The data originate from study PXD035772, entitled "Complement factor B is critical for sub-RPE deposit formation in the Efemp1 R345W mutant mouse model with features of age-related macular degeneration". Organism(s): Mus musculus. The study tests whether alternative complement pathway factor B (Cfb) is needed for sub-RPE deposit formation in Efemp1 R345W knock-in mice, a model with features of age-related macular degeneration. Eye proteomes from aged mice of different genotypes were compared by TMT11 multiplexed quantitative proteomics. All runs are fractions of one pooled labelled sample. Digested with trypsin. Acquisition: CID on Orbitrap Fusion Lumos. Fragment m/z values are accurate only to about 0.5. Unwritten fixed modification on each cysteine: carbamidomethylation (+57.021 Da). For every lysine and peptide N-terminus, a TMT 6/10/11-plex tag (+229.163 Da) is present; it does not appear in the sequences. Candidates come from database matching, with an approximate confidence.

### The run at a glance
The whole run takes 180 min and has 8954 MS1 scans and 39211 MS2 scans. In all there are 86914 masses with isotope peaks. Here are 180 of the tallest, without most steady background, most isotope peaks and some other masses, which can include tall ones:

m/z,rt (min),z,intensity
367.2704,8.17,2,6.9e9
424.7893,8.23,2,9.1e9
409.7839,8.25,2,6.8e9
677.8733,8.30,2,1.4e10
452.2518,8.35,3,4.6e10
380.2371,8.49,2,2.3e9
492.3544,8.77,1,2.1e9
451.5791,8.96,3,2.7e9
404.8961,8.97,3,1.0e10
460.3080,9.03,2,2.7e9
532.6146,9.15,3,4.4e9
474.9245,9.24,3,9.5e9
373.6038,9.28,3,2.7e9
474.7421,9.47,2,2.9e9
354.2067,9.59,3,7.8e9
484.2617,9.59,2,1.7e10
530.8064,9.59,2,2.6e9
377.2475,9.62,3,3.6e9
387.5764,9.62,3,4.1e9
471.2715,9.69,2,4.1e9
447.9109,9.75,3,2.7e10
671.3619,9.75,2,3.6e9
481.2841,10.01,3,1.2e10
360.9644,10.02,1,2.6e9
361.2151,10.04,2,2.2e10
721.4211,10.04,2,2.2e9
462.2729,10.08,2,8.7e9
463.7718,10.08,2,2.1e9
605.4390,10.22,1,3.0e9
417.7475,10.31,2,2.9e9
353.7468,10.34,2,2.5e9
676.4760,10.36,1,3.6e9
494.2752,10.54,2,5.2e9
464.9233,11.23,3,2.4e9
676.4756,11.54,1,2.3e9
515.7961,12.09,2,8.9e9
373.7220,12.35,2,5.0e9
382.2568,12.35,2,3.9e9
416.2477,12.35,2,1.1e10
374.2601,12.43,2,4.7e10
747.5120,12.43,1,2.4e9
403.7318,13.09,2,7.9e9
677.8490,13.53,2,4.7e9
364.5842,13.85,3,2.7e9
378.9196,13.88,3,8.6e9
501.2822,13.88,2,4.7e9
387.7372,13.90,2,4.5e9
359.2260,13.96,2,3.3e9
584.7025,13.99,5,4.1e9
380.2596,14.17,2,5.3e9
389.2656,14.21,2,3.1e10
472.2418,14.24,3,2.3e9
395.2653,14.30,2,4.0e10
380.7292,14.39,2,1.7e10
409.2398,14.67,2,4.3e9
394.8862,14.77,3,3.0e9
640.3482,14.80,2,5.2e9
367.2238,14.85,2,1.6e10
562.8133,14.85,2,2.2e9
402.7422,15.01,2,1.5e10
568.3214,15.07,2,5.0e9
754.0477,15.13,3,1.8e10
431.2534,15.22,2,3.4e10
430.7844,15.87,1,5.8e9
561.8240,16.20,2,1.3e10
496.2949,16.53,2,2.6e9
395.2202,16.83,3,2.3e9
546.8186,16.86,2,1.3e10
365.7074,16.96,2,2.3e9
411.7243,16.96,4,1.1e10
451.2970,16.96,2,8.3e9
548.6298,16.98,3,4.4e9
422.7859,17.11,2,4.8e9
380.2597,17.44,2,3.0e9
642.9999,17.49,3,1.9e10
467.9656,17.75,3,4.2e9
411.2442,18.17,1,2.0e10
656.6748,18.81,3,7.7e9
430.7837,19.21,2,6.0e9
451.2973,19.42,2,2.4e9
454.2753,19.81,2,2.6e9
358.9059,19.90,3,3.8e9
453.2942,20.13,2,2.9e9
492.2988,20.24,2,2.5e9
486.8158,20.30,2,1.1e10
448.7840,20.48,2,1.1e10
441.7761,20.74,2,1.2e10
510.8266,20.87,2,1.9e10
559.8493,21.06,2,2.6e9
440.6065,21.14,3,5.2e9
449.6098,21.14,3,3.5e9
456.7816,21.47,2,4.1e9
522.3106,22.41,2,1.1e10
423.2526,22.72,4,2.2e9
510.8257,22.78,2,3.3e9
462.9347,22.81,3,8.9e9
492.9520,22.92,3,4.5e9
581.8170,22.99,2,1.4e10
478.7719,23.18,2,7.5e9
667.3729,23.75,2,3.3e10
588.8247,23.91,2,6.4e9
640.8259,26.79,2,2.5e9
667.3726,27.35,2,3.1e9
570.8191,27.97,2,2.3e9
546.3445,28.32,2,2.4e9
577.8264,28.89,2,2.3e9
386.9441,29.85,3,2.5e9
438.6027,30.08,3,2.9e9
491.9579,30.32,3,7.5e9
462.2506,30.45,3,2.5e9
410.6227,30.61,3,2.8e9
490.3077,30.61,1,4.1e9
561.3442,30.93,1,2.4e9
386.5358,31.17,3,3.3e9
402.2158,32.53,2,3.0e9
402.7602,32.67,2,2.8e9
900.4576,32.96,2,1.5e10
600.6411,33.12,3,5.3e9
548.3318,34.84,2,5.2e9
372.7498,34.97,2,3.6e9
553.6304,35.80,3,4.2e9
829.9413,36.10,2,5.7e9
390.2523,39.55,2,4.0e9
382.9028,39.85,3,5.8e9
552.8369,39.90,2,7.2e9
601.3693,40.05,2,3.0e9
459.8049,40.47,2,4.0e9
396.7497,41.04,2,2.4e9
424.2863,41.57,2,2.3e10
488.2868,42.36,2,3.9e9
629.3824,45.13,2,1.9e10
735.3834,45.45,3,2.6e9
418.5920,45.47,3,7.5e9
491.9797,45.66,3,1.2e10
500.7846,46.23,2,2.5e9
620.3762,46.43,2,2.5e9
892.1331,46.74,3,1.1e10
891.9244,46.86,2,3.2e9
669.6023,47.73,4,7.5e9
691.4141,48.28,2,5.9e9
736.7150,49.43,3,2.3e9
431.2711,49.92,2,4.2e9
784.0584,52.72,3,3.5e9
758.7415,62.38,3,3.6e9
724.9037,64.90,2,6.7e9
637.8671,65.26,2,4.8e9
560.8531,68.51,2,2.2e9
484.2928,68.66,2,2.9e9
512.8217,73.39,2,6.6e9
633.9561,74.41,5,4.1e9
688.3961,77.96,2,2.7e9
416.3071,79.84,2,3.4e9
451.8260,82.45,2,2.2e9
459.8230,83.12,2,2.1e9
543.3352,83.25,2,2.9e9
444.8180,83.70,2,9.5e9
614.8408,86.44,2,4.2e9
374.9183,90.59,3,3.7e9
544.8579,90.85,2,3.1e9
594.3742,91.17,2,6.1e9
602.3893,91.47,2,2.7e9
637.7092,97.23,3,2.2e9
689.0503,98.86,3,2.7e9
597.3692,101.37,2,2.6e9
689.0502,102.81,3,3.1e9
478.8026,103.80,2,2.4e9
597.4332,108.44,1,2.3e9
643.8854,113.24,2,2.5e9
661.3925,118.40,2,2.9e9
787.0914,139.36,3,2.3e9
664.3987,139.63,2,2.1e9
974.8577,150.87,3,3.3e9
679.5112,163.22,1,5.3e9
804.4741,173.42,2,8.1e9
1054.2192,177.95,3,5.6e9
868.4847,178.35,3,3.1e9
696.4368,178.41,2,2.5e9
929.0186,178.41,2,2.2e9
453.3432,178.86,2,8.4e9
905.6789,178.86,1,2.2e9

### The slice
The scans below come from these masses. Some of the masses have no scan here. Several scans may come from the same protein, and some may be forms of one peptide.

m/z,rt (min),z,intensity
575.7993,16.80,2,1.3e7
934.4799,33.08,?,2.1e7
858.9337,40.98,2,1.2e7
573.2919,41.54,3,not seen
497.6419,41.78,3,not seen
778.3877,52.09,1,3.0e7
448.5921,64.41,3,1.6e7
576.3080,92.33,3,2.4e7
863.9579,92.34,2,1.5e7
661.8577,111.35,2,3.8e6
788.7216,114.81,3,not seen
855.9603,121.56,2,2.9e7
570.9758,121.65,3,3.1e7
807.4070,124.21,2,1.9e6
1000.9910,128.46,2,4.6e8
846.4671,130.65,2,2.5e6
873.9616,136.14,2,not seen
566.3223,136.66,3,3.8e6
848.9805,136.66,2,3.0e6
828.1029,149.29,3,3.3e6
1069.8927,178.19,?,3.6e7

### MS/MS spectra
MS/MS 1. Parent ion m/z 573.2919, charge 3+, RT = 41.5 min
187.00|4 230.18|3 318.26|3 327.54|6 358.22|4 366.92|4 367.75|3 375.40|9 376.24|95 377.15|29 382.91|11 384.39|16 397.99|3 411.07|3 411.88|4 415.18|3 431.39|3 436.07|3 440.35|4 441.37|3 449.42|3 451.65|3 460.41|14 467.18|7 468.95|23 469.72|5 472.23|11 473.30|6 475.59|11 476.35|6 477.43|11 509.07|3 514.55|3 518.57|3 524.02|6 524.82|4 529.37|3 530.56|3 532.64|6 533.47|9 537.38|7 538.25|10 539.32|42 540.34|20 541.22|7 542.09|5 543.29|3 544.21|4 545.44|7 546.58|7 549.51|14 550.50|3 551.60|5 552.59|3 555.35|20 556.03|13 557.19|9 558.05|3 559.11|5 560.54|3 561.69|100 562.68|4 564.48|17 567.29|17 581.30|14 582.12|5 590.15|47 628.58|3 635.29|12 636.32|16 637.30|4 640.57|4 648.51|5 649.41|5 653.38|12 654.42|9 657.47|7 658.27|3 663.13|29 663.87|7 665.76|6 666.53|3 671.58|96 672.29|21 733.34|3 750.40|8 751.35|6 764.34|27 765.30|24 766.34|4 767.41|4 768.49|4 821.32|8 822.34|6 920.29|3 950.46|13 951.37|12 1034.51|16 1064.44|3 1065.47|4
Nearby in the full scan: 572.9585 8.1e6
Possible sequences:
1. NQYEGENNYK as its M+1 isotope (confidence 98%)
Peak identities: y1-H2O+ = 358.22 | y1+ = 376.24 | y1+ isotope = 377.15 | y4++ = 384.39 | b2+ = 472.23 | b6++ = 475.59 | y6++ = 477.43 | y2+ = 539.32 | y2+ isotope = 540.34 | prec-H2O+++ = 567.29 | b8++ = 590.15 | b3+ = 635.29 | y3-NH3+ = 636.32 | y3-NH3+ isotope = 637.30 | y3+ = 653.38 | b9++ = 671.58 | y4-NH3+ = 750.40 | b4+ = 764.34 | y4+ = 767.41 | b5+ = 821.32 | b6+ = 950.46 | b7+ = 1064.44

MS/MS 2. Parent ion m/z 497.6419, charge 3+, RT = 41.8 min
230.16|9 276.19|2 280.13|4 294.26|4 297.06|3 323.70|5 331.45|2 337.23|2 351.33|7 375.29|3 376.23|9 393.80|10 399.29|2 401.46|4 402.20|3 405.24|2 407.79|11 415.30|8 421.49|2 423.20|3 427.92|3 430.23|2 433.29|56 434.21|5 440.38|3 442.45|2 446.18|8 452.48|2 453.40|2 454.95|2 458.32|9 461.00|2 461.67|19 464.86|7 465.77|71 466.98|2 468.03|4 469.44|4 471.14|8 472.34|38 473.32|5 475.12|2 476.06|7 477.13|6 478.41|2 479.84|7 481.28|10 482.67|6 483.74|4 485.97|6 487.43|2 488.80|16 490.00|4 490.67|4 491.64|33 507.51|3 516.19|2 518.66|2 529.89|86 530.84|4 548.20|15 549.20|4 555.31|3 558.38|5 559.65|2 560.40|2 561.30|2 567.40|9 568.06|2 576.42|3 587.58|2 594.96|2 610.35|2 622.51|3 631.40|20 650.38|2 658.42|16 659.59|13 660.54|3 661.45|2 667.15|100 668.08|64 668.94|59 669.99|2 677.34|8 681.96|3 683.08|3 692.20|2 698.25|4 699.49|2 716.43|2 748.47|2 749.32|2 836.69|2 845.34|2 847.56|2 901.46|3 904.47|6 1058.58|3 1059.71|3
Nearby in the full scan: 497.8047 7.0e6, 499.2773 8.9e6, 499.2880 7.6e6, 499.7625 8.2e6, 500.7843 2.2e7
Possible sequences:
1. KGGLEDGK (confidence 99%)
Peak identities: y1+ = 376.23 | b4++ = 407.79 | y2-H2O+ or y6-H2O++ = 415.30 | y2+ = 433.29 | y2+ isotope = 434.21 | b5++ = 472.34 | prec-H2O+++ = 491.64 | b6++ = 529.89 | y3+ = 548.20 | y3+ isotope = 549.20 | y4+ = 677.34 | y6+ = 847.56 | y7+ = 904.47 | b6+ = 1058.58

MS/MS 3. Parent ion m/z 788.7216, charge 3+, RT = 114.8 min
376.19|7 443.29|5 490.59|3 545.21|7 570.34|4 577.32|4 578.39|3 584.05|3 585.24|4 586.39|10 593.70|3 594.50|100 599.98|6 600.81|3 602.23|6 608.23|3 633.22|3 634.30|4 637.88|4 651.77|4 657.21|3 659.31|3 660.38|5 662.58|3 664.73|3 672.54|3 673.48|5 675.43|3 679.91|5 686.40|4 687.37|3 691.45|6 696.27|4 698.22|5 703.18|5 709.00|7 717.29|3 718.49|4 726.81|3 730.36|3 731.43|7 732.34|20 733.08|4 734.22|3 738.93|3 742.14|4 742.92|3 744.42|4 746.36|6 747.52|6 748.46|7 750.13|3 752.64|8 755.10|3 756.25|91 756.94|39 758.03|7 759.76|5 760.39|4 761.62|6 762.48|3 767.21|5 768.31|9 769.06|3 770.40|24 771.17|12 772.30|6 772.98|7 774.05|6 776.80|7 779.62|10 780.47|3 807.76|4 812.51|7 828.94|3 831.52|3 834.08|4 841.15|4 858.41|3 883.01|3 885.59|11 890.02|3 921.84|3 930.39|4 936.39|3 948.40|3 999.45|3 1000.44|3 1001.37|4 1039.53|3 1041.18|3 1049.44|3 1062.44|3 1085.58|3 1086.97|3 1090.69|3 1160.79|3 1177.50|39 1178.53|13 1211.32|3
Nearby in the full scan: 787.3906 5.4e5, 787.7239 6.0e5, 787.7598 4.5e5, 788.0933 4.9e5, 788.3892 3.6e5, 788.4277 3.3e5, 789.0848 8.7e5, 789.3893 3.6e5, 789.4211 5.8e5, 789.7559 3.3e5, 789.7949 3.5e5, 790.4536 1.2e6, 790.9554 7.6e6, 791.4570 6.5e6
Possible sequences:
1. GGYSPQEGGDPPT[+79.9663]PEPLK (confidence 98%)
Peak identities: y1+ = 376.19 | y3+ = 586.39 | y8++ = 594.50 | prec-H3PO4+++ = 756.25 | b13-H2O++ or b13-NH3++ = 768.31 | y5+ = 812.51 | b7+ = 948.40 | b9+ = 1062.44 | b10+ = 1177.50 | b10+ isotope = 1178.53

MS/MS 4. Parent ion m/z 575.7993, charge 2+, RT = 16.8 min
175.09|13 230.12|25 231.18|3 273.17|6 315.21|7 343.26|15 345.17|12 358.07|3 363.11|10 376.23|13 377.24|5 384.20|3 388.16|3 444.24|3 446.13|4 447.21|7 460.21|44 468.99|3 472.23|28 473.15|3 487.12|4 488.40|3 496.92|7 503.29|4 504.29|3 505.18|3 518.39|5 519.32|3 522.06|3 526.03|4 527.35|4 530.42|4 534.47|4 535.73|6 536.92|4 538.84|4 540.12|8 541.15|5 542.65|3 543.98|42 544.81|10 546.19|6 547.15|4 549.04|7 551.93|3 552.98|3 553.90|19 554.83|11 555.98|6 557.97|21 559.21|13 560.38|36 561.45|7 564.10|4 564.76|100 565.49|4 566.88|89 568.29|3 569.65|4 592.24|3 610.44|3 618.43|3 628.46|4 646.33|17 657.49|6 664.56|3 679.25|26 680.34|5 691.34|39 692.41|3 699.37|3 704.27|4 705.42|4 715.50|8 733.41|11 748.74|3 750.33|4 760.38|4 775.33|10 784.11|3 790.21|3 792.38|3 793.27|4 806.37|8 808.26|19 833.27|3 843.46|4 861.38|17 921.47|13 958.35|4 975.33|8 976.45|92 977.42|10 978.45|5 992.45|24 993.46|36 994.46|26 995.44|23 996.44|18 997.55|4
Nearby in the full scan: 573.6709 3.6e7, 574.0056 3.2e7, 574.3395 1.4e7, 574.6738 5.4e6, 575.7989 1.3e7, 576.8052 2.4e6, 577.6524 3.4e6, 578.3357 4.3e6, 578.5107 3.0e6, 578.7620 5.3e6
Possible sequences:
1. LESSSQDR (confidence 99%)
Peak identities: y1+ = 175.09 | a1+ = 315.21 | b1+ = 343.26 | a2+ = 444.24 | b2+ = 472.23 | b2+ isotope = 473.15 | y4+ = 505.18 | prec-H2O++ = 566.88 | y5+ = 592.24 | b4+ = 646.33 | y6+ = 679.25 | y6+ isotope = 680.34 | b5+ = 733.41 | y7+ = 808.26 | b6-H2O+ = 843.46 | b6+ = 861.38 | b7-H2O+ = 958.35 | b7+ = 976.45 | b7+ isotope = 977.42

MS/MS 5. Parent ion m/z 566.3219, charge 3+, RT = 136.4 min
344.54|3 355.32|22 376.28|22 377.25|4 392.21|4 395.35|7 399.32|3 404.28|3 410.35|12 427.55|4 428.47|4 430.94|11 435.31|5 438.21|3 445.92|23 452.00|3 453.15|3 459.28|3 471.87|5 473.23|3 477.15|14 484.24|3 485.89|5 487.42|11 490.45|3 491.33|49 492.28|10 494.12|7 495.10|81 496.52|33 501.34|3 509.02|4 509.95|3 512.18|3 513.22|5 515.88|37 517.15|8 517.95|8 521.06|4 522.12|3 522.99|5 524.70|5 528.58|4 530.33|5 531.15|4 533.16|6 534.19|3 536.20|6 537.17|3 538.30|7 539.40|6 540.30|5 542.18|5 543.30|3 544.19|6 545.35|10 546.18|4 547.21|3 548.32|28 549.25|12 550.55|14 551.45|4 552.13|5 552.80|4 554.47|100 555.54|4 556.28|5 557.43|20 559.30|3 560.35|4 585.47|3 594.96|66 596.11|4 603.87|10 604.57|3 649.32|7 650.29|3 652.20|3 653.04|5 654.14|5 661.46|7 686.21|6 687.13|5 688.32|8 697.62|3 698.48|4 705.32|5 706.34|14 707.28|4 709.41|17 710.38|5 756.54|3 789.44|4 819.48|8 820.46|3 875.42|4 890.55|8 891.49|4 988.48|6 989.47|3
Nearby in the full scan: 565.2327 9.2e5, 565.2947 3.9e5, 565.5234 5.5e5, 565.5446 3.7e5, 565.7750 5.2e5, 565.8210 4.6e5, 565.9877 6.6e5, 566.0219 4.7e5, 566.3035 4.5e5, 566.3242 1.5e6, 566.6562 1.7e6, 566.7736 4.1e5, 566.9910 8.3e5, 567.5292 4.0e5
Possible sequences:
1. SEFILATGSADK (confidence 99%)
Peak identities: y1+ = 376.28 | y1+ isotope = 377.25 | b5++ = 410.35 | y7-H2O++ = 430.94 | b6++ = 445.92 | b7-H2O++ or y8-H2O++ = 487.42 | y2+ = 491.33 | y2+ isotope = 492.28 | y8++ or b7++ = 496.52 | b8-H2O++ = 515.88 | y3-NH3+ = 545.35 | y3-NH3+ isotope = 546.18 | b10-H2O++ = 594.96 | b10++ = 603.87 | y4+ = 649.32 | y4+ isotope = 650.29 | y5+ or b4+ = 706.34 | b5+ = 819.48 | b5+ isotope = 820.46 | b6+ = 890.55 | b6+ isotope = 891.49

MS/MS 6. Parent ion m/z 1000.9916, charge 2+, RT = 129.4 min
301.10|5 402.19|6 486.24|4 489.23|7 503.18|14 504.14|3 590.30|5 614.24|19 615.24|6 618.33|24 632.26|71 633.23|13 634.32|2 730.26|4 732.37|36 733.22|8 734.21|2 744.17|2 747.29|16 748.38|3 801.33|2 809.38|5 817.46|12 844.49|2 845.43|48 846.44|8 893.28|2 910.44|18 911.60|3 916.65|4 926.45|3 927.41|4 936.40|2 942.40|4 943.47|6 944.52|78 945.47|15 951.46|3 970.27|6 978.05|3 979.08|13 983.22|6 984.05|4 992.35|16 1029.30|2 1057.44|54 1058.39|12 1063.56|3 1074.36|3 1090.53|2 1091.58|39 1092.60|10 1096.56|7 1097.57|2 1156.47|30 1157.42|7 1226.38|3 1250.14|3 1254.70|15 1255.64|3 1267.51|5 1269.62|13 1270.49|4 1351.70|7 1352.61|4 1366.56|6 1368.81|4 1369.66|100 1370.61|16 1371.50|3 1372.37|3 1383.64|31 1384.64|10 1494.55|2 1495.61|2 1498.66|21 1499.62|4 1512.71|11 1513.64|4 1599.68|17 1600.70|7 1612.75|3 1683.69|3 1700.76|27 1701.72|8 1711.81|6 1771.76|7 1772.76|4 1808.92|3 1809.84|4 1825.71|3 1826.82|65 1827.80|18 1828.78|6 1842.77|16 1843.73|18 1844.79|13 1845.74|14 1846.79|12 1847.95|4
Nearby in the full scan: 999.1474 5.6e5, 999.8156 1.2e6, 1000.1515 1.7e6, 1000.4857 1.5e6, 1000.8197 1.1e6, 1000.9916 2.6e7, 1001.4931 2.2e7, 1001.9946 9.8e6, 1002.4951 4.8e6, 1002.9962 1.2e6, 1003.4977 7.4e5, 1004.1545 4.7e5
Possible sequences:
1. ATSENLVFYDENVDR (confidence 99%)
Peak identities: b1+ = 301.10 | b2+ = 402.19 | y4-NH3+ = 486.24 | b3+ = 489.23 | y4+ = 503.18 | y4+ isotope = 504.14 | a4+ = 590.30 | y5-H2O+ = 614.24 | b4+ = 618.33 | y5+ = 632.26 | y5+ isotope = 633.23 | y6-NH3+ = 730.26 | b5+ = 732.37 | b5+ isotope = 733.22 | y6+ = 747.29 | y6+ isotope = 748.38 | a6+ = 817.46 | b6+ = 845.43 | b6+ isotope = 846.44 | y7-NH3+ = 893.28 | y7+ = 910.44 | y7+ isotope = 911.60 | b7-H2O+ = 926.45 | b7-NH3+ = 927.41 | b7+ = 944.52 | b7+ isotope = 945.47 | y8+ = 1057.44 | y8+ isotope = 1058.39 | a8+ = 1063.56 | b8+ = 1091.58 | b8+ isotope = 1092.60 | y9+ = 1156.47 | y9+ isotope = 1157.42 | b9+ = 1254.70 | b9+ isotope = 1255.64 | y10+ = 1269.62 | y10+ isotope = 1270.49 | b10-H2O+ = 1351.70 | y11-NH3+ = 1366.56 | b10+ = 1369.66 | b10+ isotope = 1370.61 | y11+ = 1383.64 | y11+ isotope = 1384.64 | y12-NH3+ = 1495.61 | b11+ = 1498.66 | b11+ isotope = 1499.62 | y12+ = 1512.71 | y12+ isotope = 1513.64 | y13+ = 1599.68 | y13+ isotope = 1600.70 | b12+ = 1612.75 | y14-NH3+ = 1683.69 | y14+ = 1700.76 | y14+ isotope = 1701.72 | b13+ = 1711.81 | b14-H2O+ = 1808.92 | b14-NH3+ = 1809.84 | b14+ = 1826.82 | b14+ isotope = 1827.80

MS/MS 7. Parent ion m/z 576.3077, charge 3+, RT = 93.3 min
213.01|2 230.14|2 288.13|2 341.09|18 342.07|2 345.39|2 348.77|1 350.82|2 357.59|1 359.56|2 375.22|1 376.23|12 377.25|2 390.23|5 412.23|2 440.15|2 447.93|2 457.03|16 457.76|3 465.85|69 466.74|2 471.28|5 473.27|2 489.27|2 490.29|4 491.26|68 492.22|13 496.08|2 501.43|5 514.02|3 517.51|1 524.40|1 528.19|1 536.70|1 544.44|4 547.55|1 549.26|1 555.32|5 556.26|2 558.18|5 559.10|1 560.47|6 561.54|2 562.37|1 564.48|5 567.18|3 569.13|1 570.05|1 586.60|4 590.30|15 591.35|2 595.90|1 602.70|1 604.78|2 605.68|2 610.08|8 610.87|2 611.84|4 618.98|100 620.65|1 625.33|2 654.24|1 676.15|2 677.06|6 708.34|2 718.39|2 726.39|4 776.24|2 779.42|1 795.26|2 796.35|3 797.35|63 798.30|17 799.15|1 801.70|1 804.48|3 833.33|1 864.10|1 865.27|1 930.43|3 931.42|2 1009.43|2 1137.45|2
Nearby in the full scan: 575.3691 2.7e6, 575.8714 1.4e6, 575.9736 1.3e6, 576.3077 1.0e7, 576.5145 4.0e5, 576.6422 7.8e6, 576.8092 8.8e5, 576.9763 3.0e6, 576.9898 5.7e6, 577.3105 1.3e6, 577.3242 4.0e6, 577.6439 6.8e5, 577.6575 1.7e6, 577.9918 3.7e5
Possible sequences:
1. M[+15.9949]FTTAPDQVDK (confidence 99%)
Peak identities: y1+ = 376.23 | b5-H2O++ = 390.23 | b6++ = 447.93 | y6-H2O++ or y6-NH3++ = 457.03 | y6++ = 465.85 | y2+ = 491.26 | y2+ isotope = 492.22 | y7++ = 501.43 | y3+ = 590.30 | y3+ isotope = 591.35 | b9-H2O++ = 610.08 | b9++ = 618.98 | b4-H2O+ = 708.34 | y4+ = 718.39 | b4+ = 726.39 | b5+ = 797.35 | b5+ isotope = 798.30 | y6+ = 930.43 | y6+ isotope = 931.42 | b7+ = 1009.43

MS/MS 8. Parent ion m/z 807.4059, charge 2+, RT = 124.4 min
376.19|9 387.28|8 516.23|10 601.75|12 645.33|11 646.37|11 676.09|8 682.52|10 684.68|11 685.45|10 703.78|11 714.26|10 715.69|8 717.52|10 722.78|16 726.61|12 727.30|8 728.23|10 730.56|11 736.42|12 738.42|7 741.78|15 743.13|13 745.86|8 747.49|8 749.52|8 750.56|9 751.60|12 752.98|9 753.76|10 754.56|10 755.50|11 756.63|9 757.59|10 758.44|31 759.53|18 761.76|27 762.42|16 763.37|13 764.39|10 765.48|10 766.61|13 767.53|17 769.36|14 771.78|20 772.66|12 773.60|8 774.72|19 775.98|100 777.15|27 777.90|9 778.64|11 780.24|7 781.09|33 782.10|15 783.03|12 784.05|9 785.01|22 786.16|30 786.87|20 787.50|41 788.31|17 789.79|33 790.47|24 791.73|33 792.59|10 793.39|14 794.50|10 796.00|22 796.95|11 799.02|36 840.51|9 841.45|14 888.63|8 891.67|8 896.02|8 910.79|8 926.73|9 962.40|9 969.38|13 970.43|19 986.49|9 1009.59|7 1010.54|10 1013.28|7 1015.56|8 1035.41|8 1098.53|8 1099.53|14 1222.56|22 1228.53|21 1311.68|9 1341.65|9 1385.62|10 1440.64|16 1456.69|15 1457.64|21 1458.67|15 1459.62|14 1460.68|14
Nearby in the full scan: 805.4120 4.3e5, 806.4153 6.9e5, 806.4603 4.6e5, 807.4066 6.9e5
Possible sequences:
1. YSCSLEEEIVR (confidence 90%)
Peak identities: y3+ = 387.28 | y4+ = 516.23 | y5+ = 645.33 | b4+ = 727.30 | b5+ = 840.51 | b6+ = 969.38 | b7+ = 1098.53

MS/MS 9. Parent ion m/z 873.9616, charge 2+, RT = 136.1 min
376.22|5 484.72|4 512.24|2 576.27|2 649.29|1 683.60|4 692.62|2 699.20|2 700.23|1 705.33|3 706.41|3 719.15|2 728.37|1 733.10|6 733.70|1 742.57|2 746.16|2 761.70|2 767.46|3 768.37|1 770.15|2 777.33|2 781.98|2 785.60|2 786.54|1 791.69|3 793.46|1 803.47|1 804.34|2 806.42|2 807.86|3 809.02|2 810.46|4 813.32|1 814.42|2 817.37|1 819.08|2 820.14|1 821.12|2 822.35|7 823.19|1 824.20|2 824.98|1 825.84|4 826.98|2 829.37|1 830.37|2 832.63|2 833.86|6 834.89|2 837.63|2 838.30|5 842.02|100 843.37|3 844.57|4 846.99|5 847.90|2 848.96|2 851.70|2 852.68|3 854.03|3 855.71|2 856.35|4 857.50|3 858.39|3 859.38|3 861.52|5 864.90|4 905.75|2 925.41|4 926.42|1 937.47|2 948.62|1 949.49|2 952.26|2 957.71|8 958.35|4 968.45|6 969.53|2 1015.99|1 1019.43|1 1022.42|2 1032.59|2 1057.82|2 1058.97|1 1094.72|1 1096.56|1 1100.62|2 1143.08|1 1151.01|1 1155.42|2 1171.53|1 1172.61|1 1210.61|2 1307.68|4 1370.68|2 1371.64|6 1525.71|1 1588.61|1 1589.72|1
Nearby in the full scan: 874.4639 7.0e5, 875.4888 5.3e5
Possible sequences:
1. M[+15.9949]AQAYDFALDK (confidence 90%)
Peak identities: y1+ = 376.22 | b5+ = 810.46 | prec-H2O++ = 864.90 | b6+ = 925.41 | b6+ isotope = 926.42 | y6+ = 937.47 | y7+ = 1100.62 | b10+ = 1371.64

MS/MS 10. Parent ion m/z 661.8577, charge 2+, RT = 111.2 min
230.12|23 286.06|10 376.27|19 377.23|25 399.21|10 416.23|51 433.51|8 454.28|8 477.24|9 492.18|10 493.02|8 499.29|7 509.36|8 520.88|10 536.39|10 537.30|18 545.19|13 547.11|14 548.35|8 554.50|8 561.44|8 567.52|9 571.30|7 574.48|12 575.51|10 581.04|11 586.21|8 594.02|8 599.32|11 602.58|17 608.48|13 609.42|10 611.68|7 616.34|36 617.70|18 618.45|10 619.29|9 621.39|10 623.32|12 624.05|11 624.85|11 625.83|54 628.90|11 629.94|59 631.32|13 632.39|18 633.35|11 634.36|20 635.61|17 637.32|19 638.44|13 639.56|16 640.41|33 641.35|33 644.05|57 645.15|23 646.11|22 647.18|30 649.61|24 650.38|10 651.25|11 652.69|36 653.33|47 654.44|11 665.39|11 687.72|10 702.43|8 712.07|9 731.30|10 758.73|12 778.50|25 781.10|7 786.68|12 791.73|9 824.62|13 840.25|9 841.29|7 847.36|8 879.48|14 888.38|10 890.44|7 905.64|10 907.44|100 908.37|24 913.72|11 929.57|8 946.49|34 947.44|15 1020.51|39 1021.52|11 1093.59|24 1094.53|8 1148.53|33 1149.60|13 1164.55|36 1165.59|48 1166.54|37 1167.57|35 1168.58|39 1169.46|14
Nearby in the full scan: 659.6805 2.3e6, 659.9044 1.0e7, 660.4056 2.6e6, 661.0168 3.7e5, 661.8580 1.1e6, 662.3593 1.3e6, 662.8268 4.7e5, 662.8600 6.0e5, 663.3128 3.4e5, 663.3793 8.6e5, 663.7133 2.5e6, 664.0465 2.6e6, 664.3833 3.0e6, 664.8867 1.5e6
Possible sequences:
1. FCQLEIQR (confidence 98%)
Peak identities: b1+ = 377.23 | y3-NH3+ = 399.21 | y3+ = 416.23 | a2+ = 509.36 | b2+ = 537.30 | y4+ = 545.19 | a3+ = 637.32 | prec-H2O++ = 653.33 | b3+ = 665.39 | b4+ = 778.50 | b5-NH3+ = 890.44 | b5+ = 907.44 | b5+ isotope = 908.37 | y7-NH3+ = 929.57 | y7+ = 946.49 | y7+ isotope = 947.44 | b6+ = 1020.51 | b6+ isotope = 1021.52 | b7+ = 1148.53 | b7+ isotope = 1149.60

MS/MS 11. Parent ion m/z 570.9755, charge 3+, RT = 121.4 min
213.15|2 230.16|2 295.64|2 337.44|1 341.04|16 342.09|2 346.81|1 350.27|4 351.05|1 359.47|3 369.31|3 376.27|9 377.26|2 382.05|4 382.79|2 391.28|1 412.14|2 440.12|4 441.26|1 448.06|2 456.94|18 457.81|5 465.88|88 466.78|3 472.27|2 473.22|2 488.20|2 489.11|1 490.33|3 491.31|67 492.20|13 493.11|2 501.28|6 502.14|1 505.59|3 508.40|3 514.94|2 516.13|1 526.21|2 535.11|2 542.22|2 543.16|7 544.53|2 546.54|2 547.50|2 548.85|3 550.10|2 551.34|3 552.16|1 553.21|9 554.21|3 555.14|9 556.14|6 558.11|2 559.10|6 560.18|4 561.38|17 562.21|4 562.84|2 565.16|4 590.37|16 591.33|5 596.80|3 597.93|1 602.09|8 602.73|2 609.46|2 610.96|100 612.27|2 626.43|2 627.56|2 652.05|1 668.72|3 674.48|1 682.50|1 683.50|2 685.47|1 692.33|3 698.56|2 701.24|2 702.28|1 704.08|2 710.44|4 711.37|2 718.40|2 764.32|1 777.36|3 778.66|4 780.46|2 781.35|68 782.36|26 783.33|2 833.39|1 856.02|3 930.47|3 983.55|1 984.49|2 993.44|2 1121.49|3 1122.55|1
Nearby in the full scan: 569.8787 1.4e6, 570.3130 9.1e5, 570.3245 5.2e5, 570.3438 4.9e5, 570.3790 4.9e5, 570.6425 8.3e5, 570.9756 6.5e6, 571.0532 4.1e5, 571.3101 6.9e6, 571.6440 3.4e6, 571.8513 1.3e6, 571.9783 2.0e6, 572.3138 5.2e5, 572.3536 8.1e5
Against scan 7, this peptide measures about 16.00 Da lighter. Recurring here: that scan's y1+, y2+, y3+, y6+, y6++ and y7++. Moved by the same mass, divided by the ion's charge: that scan's b4+ to 710.44, b5+ to 781.35, b9++ to 610.96.
Possible sequences:
1. MFTTAPDQVDK (confidence 99%)
Peak identities: y1+ = 376.27 | y1+ isotope = 377.26 | y6-H2O++ = 456.94 | y6++ = 465.88 | y2-H2O+ = 473.22 | b2-H2O+ = 490.33 | y2+ = 491.31 | y2+ isotope = 492.20 | y7++ = 501.28 | b2+ = 508.40 | b8++ = 561.38 | y3+ = 590.37 | b9-H2O++ or y9++ = 602.09 | b9++ = 610.96 | b4-H2O+ = 692.33 | b4+ = 710.44 | b4+ isotope = 711.37 | b5+ = 781.35 | b5+ isotope = 782.36 | y6+ = 930.47 | b8+ = 1121.49 | b8+ isotope = 1122.55

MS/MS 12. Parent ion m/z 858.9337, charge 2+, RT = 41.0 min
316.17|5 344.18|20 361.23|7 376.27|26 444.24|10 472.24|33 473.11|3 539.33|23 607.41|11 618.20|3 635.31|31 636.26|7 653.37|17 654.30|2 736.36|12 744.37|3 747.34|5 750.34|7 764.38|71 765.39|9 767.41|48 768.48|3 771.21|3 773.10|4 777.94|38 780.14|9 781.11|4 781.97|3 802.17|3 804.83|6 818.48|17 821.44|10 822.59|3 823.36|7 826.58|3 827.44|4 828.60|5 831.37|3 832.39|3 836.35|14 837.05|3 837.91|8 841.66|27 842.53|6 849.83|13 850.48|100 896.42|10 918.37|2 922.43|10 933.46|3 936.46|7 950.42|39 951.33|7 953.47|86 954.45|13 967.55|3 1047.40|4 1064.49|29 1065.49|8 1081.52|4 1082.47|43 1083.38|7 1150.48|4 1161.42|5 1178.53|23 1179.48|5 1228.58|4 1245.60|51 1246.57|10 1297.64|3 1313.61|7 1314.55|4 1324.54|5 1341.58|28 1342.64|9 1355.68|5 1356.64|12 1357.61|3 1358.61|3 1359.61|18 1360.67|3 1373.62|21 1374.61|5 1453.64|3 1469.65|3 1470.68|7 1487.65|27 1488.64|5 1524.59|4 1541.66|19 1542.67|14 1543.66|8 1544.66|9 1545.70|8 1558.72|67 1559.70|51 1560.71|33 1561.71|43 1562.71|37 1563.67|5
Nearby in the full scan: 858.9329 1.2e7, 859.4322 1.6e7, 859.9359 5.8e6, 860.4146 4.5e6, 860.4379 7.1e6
Possible sequences:
1. NQYEGENNYK (confidence 99%)
Peak identities: a1+ = 316.17 | b1+ = 344.18 | y1+ = 376.27 | a2+ = 444.24 | b2+ = 472.24 | b2+ isotope = 473.11 | y2+ = 539.33 | a3+ = 607.41 | b3-NH3+ = 618.20 | b3+ = 635.31 | y3+ = 653.37 | y3+ isotope = 654.30 | a4+ = 736.36 | b4-NH3+ = 747.34 | y4-NH3+ = 750.34 | b4+ = 764.38 | b4+ isotope = 765.39 | y4+ = 767.41 | y4+ isotope = 768.48 | b5+ = 821.44 | b5+ isotope = 822.59 | prec-H2O++ = 849.83 | y5+ = 896.42 | a6+ = 922.43 | b6-NH3+ = 933.46 | y6-NH3+ = 936.46 | b6+ = 950.42 | b6+ isotope = 951.33 | y6+ = 953.47 | y6+ isotope = 954.45 | b7-NH3+ = 1047.40 | b7+ = 1064.49 | y7+ = 1082.47 | y7+ isotope = 1083.38 | a8+ = 1150.48 | b8-NH3+ = 1161.42 | b8+ = 1178.53 | b8+ isotope = 1179.48 | y8-NH3+ = 1228.58 | y8+ = 1245.60 | y8+ isotope = 1246.57 | a9+ = 1313.61 | b9-NH3+ = 1324.54 | b9+ = 1341.58 | b9+ isotope = 1342.64 | y9-H2O+ = 1355.68 | y9-NH3+ = 1356.64 | y9-NH3+ isotope = 1357.61 | y9+ = 1373.62 | y9+ isotope = 1374.61

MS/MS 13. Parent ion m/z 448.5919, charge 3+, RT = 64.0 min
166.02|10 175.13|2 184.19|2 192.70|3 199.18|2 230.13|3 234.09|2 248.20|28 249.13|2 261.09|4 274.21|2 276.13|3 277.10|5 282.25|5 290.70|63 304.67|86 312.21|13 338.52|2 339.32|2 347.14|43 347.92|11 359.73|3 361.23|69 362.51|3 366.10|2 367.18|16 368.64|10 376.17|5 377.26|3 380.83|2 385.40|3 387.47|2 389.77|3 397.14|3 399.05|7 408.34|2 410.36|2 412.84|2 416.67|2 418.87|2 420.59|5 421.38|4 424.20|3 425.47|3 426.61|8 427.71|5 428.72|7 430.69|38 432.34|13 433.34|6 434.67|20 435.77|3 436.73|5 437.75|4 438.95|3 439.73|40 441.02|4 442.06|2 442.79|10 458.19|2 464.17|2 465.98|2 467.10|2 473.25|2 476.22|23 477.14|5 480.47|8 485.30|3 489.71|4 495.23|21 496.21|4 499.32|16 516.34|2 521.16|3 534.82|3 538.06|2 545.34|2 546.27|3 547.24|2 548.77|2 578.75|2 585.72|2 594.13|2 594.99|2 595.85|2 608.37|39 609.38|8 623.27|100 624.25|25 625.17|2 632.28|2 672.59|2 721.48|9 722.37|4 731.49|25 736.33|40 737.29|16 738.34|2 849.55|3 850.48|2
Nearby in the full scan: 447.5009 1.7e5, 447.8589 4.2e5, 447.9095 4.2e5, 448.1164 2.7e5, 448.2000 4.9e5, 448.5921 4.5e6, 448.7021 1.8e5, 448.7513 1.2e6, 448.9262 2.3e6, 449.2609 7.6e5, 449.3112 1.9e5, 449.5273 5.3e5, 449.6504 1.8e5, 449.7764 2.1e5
Possible sequences:
1. HQIIFEATR (confidence 99%)
Peak identities: y1+ = 175.13 | b2++ = 248.20 | y2+ = 276.13 | b3++ = 304.67 | y5++ = 312.21 | y3+ = 347.14 | b4++ = 361.23 | b1+ = 367.18 | y6++ = 368.64 | b5++ = 434.67 | prec-H2O+++ = 442.79 | y4+ = 476.22 | b2+ = 495.23 | b2+ isotope = 496.21 | b6++ = 499.32 | b3+ = 608.37 | b3+ isotope = 609.38 | y5+ = 623.27 | y5+ isotope = 624.25 | b4+ = 721.48 | b4+ isotope = 722.37 | y6+ = 736.33 | y6+ isotope = 737.29

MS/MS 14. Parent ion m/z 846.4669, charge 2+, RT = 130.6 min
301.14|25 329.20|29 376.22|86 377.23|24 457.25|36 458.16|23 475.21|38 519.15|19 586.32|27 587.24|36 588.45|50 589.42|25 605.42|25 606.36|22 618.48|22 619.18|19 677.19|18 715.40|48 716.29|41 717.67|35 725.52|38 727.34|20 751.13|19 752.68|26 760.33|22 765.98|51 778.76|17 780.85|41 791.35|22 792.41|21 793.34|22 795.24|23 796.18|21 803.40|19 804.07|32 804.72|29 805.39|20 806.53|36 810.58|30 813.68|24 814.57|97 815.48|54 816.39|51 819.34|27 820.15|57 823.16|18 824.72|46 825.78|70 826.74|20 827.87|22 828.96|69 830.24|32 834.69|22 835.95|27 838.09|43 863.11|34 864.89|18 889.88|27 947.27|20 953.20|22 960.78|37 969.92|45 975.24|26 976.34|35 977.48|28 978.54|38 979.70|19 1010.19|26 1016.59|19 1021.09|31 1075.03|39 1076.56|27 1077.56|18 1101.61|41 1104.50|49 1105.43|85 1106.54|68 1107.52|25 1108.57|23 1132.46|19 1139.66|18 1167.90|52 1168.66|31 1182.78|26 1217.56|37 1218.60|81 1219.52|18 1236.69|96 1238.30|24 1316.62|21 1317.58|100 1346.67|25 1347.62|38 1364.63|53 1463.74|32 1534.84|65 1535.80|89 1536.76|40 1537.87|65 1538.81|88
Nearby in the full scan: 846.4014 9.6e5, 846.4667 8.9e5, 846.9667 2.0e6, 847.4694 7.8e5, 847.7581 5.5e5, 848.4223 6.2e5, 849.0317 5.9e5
Possible sequences:
1. VQEEEMELVK (confidence 99%)
Peak identities: b1+ = 329.20 | y1+ = 376.22 | y1+ isotope = 377.23 | b2+ = 457.25 | y2+ = 475.21 | b3+ = 586.32 | y3+ = 588.45 | y3+ isotope = 589.42 | y8++ = 618.48 | b4+ = 715.40 | a7+ = 1076.56 | b7+ = 1104.50 | b8+ = 1217.56 | b9+ = 1316.62 | y9-NH3+ = 1346.67

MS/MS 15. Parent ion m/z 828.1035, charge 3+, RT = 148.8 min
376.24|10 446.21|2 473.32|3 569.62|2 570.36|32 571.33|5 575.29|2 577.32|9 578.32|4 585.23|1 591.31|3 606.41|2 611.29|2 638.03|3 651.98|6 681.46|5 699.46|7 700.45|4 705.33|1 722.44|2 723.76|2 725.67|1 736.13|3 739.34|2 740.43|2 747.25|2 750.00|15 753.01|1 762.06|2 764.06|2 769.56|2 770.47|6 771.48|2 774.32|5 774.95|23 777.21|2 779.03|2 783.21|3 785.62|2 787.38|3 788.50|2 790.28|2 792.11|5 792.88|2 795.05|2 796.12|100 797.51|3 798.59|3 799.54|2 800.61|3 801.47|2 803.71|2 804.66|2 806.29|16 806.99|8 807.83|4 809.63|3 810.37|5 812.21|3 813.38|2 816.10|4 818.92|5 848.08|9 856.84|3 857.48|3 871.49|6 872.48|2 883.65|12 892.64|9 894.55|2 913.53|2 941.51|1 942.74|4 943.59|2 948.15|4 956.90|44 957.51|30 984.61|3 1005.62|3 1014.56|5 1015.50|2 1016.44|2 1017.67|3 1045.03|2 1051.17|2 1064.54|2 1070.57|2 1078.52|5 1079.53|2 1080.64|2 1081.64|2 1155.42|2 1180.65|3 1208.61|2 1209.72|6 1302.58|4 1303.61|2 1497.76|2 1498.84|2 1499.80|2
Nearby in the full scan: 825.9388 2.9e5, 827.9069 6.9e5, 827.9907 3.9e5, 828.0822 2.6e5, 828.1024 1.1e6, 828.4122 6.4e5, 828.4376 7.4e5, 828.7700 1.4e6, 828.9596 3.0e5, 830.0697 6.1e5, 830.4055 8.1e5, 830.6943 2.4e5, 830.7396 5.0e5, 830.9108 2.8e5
Possible sequences:
1. QWHQEGCFPVLTAEPPK (confidence 99%)
Peak identities: y1+ = 376.24 | y2+ = 473.32 | y3+ = 570.36 | y3+ isotope = 571.33 | b8++ = 651.98 | y4+ = 699.46 | b10++ = 750.00 | y5+ = 770.47 | y5+ isotope = 771.48 | b11++ = 806.29 | b12-H2O++ = 848.08 | b12++ = 856.84 | y6+ = 871.49 | y6+ isotope = 872.48 | b13-H2O++ = 883.65 | b13++ or y14-H2O++ = 892.64 | b14++ = 956.90 | y7+ = 984.61 | b15++ = 1005.62 | y9+ = 1180.65 | b8+ = 1302.58 | b8+ isotope = 1303.61 | b10+ = 1498.84 | b10+ isotope = 1499.80

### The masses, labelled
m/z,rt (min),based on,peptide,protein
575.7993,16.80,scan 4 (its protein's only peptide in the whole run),LESSSQDR,Brd7 (rests on one peptide)
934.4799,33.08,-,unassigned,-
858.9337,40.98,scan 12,NQYEGENNYK,Predicted gene 14743 (A2BHD2)
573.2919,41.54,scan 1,NQYEGENNYK as its M+1 isotope,Predicted gene 14743 (A2BHD2)
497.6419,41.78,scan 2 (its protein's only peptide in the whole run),KGGLEDGK,Dlgap4 (rests on one peptide)
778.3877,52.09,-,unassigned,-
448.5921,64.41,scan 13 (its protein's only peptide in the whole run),HQIIFEATR,Mamdc2 (rests on one peptide)
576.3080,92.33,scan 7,M[+15.9949]FTTAPDQVDK,Cp
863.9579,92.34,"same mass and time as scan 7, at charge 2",M[+15.9949]FTTAPDQVDK,Cp
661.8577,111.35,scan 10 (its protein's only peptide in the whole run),FCQLEIQR,Ccn5 (rests on one peptide)
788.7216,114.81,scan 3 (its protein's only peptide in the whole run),GGYSPQEGGDPPT[+79.9663]PEPLK,Cavin4 (rests on one peptide)
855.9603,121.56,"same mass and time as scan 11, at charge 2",MFTTAPDQVDK,Cp
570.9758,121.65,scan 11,MFTTAPDQVDK,Cp
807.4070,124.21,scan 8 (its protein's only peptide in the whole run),YSCSLEEEIVR,Rassf8 (rests on one peptide)
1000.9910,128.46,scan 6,ATSENLVFYDENVDR,Predicted gene 14743 (A2BHD2)
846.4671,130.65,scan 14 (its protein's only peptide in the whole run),VQEEEMELVK,Eml3 (rests on one peptide)
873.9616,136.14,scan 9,M[+15.9949]AQAYDFALDK,Cstf3
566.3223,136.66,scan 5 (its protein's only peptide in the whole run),SEFILATGSADK,Rbbp4 (or a close relative) (rests on one peptide)
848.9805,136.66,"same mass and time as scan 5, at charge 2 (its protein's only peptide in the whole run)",SEFILATGSADK,Rbbp4 (or a close relative) (rests on one peptide)
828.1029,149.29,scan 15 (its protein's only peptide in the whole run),QWHQEGCFPVLTAEPPK,Crybb1 (rests on one peptide)
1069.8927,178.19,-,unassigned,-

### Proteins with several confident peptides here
- Scans 1, 6 and 12: 2 peptides of Predicted gene 14743 (Gm14743, A2BHD2). These scans cover residues 94-103 and 107-121 of its 171 residues.